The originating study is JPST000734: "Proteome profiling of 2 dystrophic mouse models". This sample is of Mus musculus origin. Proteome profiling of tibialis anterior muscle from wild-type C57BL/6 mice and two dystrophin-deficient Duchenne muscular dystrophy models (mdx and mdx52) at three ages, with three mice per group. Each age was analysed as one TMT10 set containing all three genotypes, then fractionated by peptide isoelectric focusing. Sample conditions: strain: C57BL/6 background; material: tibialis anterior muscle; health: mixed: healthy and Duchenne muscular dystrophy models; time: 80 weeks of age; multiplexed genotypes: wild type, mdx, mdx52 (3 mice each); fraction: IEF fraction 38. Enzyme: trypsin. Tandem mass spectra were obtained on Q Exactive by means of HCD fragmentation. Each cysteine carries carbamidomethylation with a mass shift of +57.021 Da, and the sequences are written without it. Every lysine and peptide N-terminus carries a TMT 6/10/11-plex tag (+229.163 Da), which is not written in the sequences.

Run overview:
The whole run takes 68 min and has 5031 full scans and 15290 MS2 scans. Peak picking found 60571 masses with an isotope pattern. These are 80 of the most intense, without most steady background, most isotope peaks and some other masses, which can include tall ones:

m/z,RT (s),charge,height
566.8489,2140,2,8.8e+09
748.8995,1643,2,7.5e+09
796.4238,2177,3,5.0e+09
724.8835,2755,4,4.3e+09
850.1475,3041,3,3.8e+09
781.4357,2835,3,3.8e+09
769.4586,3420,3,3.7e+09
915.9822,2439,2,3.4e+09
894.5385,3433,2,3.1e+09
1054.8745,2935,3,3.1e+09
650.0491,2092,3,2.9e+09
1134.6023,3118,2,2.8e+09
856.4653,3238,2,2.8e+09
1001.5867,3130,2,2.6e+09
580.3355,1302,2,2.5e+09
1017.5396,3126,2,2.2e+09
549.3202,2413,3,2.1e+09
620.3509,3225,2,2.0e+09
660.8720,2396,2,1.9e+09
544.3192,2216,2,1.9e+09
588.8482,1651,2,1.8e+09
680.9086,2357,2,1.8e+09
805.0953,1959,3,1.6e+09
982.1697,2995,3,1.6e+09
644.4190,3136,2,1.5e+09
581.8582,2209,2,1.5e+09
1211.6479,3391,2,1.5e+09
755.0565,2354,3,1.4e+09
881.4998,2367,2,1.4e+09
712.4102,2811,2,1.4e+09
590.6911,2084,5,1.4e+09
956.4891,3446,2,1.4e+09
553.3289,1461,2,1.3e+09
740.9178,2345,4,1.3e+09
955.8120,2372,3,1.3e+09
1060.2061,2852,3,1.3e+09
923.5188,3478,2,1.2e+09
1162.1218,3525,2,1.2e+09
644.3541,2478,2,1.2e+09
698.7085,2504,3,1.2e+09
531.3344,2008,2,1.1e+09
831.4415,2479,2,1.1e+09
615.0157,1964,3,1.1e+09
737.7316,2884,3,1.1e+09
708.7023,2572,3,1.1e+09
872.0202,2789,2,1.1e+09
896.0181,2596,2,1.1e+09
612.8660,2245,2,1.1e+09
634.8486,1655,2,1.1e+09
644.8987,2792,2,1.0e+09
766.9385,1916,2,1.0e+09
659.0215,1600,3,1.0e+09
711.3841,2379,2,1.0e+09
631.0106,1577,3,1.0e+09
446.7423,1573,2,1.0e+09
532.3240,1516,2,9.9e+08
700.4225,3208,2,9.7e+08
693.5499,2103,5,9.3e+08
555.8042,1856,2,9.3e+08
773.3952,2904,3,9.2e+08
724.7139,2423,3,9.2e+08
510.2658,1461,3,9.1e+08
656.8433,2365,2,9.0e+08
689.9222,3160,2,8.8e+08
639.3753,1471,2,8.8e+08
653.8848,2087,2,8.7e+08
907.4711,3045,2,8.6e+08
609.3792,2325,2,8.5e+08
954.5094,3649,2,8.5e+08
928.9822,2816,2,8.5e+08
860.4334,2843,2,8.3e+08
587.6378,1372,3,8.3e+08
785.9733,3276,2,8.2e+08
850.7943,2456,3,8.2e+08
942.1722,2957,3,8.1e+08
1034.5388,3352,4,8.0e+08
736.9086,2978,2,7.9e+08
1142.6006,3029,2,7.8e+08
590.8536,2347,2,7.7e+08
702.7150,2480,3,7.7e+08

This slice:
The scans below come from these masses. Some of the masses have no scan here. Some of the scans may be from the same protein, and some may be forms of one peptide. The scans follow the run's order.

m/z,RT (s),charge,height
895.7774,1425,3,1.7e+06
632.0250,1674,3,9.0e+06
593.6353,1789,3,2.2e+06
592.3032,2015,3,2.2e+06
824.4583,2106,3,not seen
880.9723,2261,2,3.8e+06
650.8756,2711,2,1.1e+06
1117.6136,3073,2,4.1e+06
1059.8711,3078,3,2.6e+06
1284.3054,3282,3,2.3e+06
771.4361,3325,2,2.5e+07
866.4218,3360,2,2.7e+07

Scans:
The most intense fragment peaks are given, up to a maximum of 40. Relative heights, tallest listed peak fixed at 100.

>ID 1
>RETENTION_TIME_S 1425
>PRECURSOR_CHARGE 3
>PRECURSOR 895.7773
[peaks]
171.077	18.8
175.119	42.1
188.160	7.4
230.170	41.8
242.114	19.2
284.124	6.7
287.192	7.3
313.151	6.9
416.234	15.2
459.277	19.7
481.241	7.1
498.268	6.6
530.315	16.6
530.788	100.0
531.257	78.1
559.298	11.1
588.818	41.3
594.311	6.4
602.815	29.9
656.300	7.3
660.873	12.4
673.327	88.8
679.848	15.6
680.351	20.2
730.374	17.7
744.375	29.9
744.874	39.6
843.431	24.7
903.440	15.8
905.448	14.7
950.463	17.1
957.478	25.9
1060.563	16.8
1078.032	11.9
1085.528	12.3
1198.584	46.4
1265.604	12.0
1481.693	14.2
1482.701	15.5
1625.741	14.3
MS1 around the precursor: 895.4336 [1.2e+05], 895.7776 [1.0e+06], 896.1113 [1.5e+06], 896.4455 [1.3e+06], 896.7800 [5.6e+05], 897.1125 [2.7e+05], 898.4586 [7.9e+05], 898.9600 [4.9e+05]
Fragment annotation:
m/z 530.788: b6++
m/z 673.327: y7+
m/z 531.257: b3+
m/z 1198.584: y13+
m/z 175.119: y1+
m/z 230.170: intact tag
m/z 744.874: b11++ iso1
m/z 602.815: b8++
m/z 744.375: b11++
m/z 957.478: y10+
m/z 843.431: y9+
m/z 680.351: b10++ iso1
m/z 242.114: int GSP
m/z 171.077: int P[Oxidation]G
m/z 950.463: b16++
m/z 1060.563: b6+
m/z 530.315: int DGK
m/z 679.848: b10++
m/z 1482.701: y16+ iso1
m/z 416.234: b2+
m/z 1625.741: y18+
m/z 1481.693: y16+
m/z 1085.528: y12+
m/z 1078.032: y21++
m/z 559.298: b7++
m/z 287.192: b1+
m/z 656.300: y7-NH3+
m/z 313.151: int P[Oxidation]GAA
m/z 284.124: int PGE
Best match: GEDGKDGSPGEP[Oxidation]GANGLP[Oxidation]GAAGER (prob. 75%)
Source protein: Collagen alpha-1(III) chain (Col3a1, P08121), if the peptide is right

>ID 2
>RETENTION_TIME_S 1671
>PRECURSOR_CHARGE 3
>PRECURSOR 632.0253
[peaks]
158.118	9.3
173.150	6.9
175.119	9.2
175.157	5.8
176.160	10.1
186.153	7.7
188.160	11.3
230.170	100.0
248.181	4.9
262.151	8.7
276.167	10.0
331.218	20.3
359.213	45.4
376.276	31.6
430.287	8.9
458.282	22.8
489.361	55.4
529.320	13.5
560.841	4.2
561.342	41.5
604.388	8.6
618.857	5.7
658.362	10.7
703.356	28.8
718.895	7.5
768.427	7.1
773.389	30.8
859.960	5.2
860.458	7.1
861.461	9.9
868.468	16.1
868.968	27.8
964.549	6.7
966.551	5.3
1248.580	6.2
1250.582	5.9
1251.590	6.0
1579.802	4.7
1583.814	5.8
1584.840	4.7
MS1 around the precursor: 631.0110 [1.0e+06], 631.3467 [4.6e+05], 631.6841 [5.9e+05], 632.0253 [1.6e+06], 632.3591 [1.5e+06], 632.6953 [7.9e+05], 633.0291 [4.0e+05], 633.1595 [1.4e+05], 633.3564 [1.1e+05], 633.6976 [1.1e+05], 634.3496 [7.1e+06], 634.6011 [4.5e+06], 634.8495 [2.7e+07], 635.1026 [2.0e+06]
Fragment annotation:
m/z 230.170: intact tag
m/z 489.361: y2+
m/z 359.213: b1+
m/z 561.342: y5++
m/z 376.276: y1+
m/z 773.389: b5+
m/z 703.356: b8++
m/z 458.282: b2+
m/z 331.218: a1+
m/z 529.320: b3+
m/z 658.362: b4+
m/z 430.287: a2+
m/z 604.388: y3+
m/z 718.895: y8++
m/z 768.427: y9++
m/z 618.857: y6++
Best match: EVAEN[Deamidated]CKDIK (prob. 99%)
Source protein: Isocitrate dehydrogenase [NAD] subunit alpha, mitochondrial (Idh3a, Q9D6R2)

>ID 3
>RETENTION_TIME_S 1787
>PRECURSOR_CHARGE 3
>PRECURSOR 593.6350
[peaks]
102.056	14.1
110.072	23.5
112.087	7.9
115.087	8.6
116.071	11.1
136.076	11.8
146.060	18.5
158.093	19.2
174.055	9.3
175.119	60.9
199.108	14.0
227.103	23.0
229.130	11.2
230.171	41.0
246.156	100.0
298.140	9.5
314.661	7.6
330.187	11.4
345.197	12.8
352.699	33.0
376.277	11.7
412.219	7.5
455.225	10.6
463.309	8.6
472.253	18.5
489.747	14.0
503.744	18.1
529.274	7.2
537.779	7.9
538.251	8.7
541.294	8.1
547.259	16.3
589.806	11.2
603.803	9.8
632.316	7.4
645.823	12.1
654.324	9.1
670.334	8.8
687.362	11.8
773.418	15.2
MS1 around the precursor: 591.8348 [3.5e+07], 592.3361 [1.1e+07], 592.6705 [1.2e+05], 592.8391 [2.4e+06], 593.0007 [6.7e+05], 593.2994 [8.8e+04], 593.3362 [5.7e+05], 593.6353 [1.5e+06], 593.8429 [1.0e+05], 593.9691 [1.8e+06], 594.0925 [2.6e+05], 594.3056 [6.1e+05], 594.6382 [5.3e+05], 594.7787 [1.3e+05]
Fragment annotation:
m/z 246.156: y2+
m/z 175.119: y1+
m/z 230.171: intact tag
m/z 227.103: int PE
m/z 158.093: y1-NH3+
m/z 472.253: y4+
m/z 503.744: b6++
m/z 547.259: b7++
m/z 773.418: y7+
m/z 102.056: E immonium
m/z 199.108: int TP
m/z 345.197: b1+
m/z 687.362: b4+
m/z 229.130: y2-NH3+
m/z 455.225: y4-NH3+
m/z 603.803: b8++
m/z 298.140: int PEA
m/z 654.324: b9++
m/z 670.334: b4-NH3+
m/z 538.251: b7-H2O++
m/z 541.294: b3-NH3+
m/z 112.087: R-NH3 immonium
Best match: DRGEW[Trp->Kynurenin]ESLTPEAR (prob. 90%)
Source protein: Ubiquitin conjugation factor E4 (Ube4a, G3X9Y5)

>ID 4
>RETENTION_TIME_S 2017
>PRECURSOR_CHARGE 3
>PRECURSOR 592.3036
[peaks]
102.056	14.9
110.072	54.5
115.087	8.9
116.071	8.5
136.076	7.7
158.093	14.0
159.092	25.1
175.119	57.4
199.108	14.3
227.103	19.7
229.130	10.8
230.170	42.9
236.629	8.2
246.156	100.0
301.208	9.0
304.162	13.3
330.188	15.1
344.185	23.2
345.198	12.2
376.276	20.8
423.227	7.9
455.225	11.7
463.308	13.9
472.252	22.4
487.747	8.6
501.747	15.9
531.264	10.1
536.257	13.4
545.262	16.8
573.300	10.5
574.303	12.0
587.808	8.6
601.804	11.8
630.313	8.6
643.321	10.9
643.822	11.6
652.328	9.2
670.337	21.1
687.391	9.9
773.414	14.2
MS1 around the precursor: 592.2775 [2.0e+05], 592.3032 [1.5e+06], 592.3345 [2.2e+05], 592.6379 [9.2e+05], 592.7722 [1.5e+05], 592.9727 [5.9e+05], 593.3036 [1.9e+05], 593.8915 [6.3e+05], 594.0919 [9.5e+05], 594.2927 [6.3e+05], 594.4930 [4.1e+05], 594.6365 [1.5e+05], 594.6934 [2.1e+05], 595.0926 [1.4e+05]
Relative to scan 3, the neutral mass is about 3.99 Da lighter. Recurring here: that scan's b1+, y1+, y2+, y4+ and y7+. Moved by the same mass, divided by the ion's charge: that scan's b6++ to 501.747, b7++ to 545.262, b8++ to 601.804, b9++ to 652.328.
Fragment annotation:
m/z 246.156: y2+
m/z 175.119: y1+
m/z 230.170: intact tag
m/z 159.092: W immonium
m/z 344.185: b4++
m/z 472.252: y4+
m/z 670.337: b4-NH3+
m/z 227.103: int PE
m/z 545.262: b7++
m/z 501.747: b6++
m/z 102.056: E immonium
m/z 199.108: int TP
m/z 773.414: y7+
m/z 158.093: y1-NH3+
m/z 536.257: b7-H2O++
m/z 345.198: b1+
m/z 601.804: b8++
m/z 455.225: y4-NH3+
m/z 643.822: b9-H2O++ iso1
m/z 643.321: b9-H2O++
m/z 229.130: y2-NH3+
m/z 573.300: y5+
m/z 652.328: b9++
m/z 236.629: y4++
Best match: DRGEWESLTPEAR (prob. 99%)
Source protein: Ubiquitin conjugation factor E4 (Ube4a, G3X9Y5)

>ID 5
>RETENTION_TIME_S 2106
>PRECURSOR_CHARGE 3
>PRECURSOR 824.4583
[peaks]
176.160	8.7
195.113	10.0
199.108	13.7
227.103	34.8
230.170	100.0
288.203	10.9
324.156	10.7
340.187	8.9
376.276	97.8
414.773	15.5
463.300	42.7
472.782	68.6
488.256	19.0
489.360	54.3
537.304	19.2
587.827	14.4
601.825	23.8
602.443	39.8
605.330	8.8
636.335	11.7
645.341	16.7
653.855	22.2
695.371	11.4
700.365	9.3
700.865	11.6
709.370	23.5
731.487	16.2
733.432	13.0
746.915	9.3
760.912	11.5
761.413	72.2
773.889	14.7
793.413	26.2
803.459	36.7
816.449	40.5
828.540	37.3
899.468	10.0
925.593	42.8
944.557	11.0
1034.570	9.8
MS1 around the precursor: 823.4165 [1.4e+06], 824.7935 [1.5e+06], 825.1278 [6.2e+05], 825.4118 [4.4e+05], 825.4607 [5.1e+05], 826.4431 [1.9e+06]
Fragment annotation:
m/z 230.170: intact tag
m/z 376.276: y1+
m/z 472.782: b4++
m/z 489.360: y2+
m/z 925.593: y6+
m/z 463.300: y6++
m/z 602.443: y3+
m/z 828.540: y5+
m/z 227.103: int EP
m/z 601.825: b6++
m/z 709.370: b8++
m/z 537.304: b5++
m/z 645.341: b7++
m/z 731.487: y4+
m/z 414.773: y5++
m/z 773.889: b9++
m/z 199.108: int EP-CO
m/z 636.335: b7-H2O++
m/z 700.865: b8-H2O++ iso1
m/z 944.557: b4+
m/z 324.156: int EPP
m/z 195.113: int PP
m/z 700.365: b8-H2O++
m/z 340.187: int PEL
Best match: KNQDEESQEPPELLK (prob. 99%)
Source protein: ATP-binding cassette sub-family F member 1 (Abcf1, Q6P542)

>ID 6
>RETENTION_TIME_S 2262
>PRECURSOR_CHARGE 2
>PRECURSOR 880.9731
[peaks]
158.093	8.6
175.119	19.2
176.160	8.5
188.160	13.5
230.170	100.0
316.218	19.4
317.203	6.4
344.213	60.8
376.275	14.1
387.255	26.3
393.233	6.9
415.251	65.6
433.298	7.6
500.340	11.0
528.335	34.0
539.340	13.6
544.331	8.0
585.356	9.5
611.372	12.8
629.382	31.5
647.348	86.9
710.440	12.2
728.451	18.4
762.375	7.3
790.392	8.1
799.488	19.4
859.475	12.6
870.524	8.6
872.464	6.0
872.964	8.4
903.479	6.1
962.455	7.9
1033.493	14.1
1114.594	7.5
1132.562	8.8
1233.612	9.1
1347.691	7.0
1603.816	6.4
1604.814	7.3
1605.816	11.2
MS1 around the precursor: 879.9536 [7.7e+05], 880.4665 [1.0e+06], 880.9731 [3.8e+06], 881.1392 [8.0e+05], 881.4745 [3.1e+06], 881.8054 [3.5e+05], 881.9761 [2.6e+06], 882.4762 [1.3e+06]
Fragment annotation:
m/z 230.170: intact tag
m/z 647.348: y6+
m/z 415.251: b2+
m/z 344.213: b1+
m/z 528.335: b3+
m/z 629.382: b4+
m/z 387.255: a2+
m/z 799.488: b6+
m/z 316.218: a1+
m/z 175.119: y1+
m/z 728.451: b5+
m/z 1033.493: y10+
m/z 611.372: b4-H2O+
m/z 710.440: b5-H2O+
m/z 500.340: a3+
m/z 1233.612: y12+
m/z 1132.562: y11+
m/z 158.093: y1-NH3+
m/z 870.524: b7+
m/z 872.964: parent-NH3++ iso1
m/z 962.455: y9+
m/z 1114.594: b9+
m/z 762.375: y7+
m/z 872.464: parent-NH3++
Best match: NALTVAAEDSGVQTR (prob. 99%)
Source protein: Supervillin (Svil, Q8K4L3)

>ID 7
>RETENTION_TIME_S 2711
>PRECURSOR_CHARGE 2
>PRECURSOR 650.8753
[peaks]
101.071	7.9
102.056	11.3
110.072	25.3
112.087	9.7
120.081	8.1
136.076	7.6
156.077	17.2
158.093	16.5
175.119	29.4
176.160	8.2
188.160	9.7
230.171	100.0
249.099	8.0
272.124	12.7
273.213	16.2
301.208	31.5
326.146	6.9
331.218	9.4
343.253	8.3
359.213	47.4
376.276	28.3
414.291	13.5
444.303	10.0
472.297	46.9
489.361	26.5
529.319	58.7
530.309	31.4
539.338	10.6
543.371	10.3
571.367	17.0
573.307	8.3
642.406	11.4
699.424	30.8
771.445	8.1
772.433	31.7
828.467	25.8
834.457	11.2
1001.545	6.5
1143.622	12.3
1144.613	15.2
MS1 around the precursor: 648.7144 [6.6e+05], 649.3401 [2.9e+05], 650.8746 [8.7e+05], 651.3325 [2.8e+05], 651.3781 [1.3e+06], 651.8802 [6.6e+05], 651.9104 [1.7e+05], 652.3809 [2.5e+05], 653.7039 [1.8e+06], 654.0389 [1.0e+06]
Fragment annotation:
m/z 230.171: intact tag
m/z 529.319: b3+
m/z 772.433: y7+
m/z 301.208: b1+
m/z 530.309: y5+
m/z 175.119: y1+
m/z 828.467: b6+
m/z 158.093: y1-NH3+
m/z 273.213: a1+
m/z 414.291: b2+
m/z 642.406: b4+
m/z 102.056: E immonium
m/z 112.087: R-NH3 immonium
m/z 771.445: b5+
m/z 101.071: Q immonium
Best match: ALDLEGLQGR (prob. 99%)
Source protein: Integrator complex assembly factor BRAT1 (Brat1, Q8C3R1)

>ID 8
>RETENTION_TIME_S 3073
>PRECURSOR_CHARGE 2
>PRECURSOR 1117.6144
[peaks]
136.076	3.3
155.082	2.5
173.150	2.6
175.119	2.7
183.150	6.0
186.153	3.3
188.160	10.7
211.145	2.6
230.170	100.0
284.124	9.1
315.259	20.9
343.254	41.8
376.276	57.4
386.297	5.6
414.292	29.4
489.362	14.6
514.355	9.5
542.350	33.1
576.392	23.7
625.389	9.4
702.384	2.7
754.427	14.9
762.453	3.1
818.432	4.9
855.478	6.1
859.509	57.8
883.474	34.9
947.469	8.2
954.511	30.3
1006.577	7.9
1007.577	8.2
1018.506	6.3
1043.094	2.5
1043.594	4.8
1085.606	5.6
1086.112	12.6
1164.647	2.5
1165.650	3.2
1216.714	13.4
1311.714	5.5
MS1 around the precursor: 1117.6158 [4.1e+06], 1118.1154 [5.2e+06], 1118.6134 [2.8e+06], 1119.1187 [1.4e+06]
Fragment annotation:
m/z 230.170: intact tag
m/z 859.509: y6+
m/z 376.276: y1+
m/z 343.254: b1+
m/z 883.474: b6-CH4SO+
m/z 542.350: b3+
m/z 954.511: b7-CH4SO+
m/z 414.292: b2+
m/z 576.392: y3+
m/z 315.259: a1+
m/z 754.427: b5-CH4SO+
m/z 489.362: y2+
m/z 1216.714: y9+
m/z 1086.112: parent-CH4SO++ iso1
m/z 514.355: a3+
m/z 625.389: b4-CH4SO+
m/z 284.124: int PGE
m/z 947.469: b6+
m/z 1007.577: y7+ iso1
m/z 1006.577: y7+
m/z 1018.506: b7+
m/z 183.150: int PL-CO
m/z 1085.606: parent-CH4SO++
m/z 386.297: a2+
m/z 1311.714: b10-CH4SO+
m/z 818.432: b5+
m/z 1165.650: b9-CH4SO+ iso1
m/z 762.453: y5+
m/z 211.145: int PL
m/z 1164.647: b9-CH4SO+
m/z 155.082: int PG
Best match: LAQM[Oxidation]EEAPLFPGESIK (prob. 99%)
Source protein: Phosphatidylinositol-3-phosphate phosphatase MTMR1 (Mtmr1, Q9Z2C4)

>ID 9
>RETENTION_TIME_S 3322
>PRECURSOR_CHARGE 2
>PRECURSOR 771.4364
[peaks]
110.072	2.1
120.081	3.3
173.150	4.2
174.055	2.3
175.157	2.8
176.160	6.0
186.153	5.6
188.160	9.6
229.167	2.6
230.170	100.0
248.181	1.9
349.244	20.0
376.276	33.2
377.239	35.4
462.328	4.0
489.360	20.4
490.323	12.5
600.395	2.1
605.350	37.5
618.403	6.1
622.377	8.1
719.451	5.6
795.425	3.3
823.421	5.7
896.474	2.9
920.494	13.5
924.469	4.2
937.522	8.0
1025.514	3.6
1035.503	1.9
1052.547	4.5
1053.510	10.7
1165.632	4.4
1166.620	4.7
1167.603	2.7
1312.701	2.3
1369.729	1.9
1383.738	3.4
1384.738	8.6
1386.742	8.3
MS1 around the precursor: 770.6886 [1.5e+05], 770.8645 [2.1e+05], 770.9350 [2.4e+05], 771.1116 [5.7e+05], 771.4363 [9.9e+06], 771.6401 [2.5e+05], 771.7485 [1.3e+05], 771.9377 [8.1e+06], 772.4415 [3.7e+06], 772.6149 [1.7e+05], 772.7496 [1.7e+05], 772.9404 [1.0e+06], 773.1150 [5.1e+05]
Fragment annotation:
m/z 230.170: intact tag
m/z 605.350: b3+
m/z 377.239: b1+
m/z 376.276: y1+
m/z 489.360: y2+
m/z 349.244: a1+
m/z 920.494: y5-NH3+
m/z 490.323: b2+
m/z 1053.510: b6+
m/z 937.522: y5+
m/z 618.403: y3+
m/z 823.421: b4+
m/z 719.451: y4+
m/z 1052.547: y6+
m/z 1165.632: y7+
m/z 924.469: b5+
m/z 462.328: a2+
m/z 1025.514: a6+
m/z 120.081: F immonium
m/z 795.425: a4+
m/z 896.474: a5+
m/z 600.395: y3-H2O+
m/z 1035.503: b6-H2O+
Best match: FLDW[Dioxidation]TELK (prob. 90%)
Source protein: Supervillin (Svil, Q8K4L3)

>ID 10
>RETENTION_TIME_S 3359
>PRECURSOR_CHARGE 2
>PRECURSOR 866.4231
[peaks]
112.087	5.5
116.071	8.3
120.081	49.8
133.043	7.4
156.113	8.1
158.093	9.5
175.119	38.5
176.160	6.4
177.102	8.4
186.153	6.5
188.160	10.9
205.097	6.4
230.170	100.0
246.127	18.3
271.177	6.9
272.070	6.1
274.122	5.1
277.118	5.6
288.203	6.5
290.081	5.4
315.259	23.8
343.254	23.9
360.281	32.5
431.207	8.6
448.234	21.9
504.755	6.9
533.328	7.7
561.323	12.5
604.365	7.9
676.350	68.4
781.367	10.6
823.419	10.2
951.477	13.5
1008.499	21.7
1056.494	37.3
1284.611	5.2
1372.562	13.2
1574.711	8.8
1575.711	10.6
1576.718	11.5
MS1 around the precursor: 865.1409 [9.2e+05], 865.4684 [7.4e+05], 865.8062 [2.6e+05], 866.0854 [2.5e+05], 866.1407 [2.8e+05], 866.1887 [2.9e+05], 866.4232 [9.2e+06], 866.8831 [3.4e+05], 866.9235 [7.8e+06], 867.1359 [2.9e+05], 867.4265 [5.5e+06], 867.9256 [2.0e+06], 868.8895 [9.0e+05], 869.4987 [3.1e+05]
Fragment annotation:
m/z 230.170: intact tag
m/z 676.350: b3+
m/z 120.081: F immonium
m/z 175.119: y1+
m/z 1056.494: y8+
m/z 343.254: b1+
m/z 315.259: a1+
m/z 448.234: y3+
m/z 1008.499: b6+
m/z 246.127: int CI-CO
m/z 951.477: b5+
m/z 1372.562: y10-NH3+
m/z 561.323: b2+
m/z 781.367: y6+
m/z 823.419: b4+
m/z 158.093: y1-NH3+
m/z 431.207: y3-NH3+
m/z 177.102: int GF-CO
m/z 533.328: a2+
m/z 133.043: C(cam) immonium
m/z 271.177: y2-NH3+
m/z 288.203: y2+
m/z 205.097: int GF
m/z 272.070: int EC-H2O
m/z 277.118: int FE
m/z 112.087: R-NH3 immonium
m/z 290.081: int EC
m/z 1284.611: b8+
m/z 274.122: int CI
Best match: LW[Dioxidation]DFQGFECIR (prob. 90%)
Source protein: Platelet-activating factor acetylhydrolase IB subunit beta (Pafah1b1, P63005)

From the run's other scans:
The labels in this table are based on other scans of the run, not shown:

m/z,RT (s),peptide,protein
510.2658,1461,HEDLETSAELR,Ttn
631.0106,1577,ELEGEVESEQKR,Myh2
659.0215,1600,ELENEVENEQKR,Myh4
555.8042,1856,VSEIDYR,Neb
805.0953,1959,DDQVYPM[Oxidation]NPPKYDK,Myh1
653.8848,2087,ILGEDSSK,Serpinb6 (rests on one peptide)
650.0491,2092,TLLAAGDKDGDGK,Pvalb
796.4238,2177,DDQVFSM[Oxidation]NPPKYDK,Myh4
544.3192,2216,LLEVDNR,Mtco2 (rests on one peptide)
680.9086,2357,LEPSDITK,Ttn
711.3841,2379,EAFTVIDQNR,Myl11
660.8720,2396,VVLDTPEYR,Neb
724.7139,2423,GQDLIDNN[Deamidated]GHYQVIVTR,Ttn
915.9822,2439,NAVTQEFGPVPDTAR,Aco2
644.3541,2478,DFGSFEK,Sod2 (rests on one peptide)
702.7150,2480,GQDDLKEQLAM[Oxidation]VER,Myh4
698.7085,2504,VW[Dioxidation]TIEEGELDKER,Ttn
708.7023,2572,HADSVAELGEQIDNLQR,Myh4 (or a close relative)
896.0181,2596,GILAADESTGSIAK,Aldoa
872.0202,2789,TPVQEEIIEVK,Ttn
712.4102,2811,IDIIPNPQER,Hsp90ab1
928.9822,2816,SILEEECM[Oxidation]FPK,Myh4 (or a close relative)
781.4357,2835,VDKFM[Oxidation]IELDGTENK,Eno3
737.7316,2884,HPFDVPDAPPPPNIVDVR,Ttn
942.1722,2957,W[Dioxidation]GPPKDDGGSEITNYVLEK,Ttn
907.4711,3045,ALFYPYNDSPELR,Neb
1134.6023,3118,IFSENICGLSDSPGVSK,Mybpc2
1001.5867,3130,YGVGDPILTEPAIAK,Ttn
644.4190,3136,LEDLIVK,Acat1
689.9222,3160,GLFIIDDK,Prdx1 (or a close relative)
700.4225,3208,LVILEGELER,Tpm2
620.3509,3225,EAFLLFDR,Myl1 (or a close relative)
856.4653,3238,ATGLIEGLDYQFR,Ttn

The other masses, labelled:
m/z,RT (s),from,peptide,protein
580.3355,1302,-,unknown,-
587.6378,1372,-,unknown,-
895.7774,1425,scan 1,GEDGKDGSPGEP[Oxidation]GANGLP[Oxidation]GAAGER (uncertain),"Col3a1, if the peptide is right"
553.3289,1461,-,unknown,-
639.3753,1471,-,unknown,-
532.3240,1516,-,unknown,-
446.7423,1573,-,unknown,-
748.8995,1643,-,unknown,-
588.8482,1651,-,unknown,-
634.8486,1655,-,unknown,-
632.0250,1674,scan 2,EVAEN[Deamidated]CKDIK,Idh3a
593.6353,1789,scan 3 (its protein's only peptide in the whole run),DRGEW[Trp->Kynurenin]ESLTPEAR,Ube4a (rests on one peptide)
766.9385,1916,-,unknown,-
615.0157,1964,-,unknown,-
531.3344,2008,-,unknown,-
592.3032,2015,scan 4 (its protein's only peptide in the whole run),DRGEWESLTPEAR,Ube4a (rests on one peptide)
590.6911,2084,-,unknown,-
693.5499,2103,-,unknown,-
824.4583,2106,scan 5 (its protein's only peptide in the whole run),KNQDEESQEPPELLK,Abcf1 (rests on one peptide)
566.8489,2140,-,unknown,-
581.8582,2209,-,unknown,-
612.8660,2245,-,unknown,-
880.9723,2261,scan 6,NALTVAAEDSGVQTR,Svil
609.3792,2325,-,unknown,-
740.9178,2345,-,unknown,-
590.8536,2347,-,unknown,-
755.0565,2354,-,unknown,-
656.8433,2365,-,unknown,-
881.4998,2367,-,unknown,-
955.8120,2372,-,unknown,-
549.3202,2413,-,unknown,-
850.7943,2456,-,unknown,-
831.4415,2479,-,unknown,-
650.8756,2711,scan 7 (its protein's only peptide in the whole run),ALDLEGLQGR,Brat1 (rests on one peptide)
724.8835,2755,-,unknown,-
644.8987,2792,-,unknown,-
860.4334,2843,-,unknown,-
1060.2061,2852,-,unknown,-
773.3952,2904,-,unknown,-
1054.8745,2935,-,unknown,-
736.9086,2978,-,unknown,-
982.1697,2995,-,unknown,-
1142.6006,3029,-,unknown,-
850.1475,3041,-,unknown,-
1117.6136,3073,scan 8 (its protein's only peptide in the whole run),LAQM[Oxidation]EEAPLFPGESIK,Mtmr1 (rests on one peptide)
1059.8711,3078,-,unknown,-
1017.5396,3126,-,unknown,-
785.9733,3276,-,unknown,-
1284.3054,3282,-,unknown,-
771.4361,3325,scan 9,FLDW[Dioxidation]TELK,Svil
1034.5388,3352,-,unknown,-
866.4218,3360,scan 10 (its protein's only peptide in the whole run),LW[Dioxidation]DFQGFECIR,Pafah1b1 (rests on one peptide)
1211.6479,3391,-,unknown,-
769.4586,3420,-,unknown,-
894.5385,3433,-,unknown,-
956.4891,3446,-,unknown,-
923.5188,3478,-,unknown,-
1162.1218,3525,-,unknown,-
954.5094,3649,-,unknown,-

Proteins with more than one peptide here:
- Scans 6 and 9: 2 peptides of Supervillin (Svil, Q8K4L3). These scans cover residues 911-925 and 1635-1642 of its 2170 residues.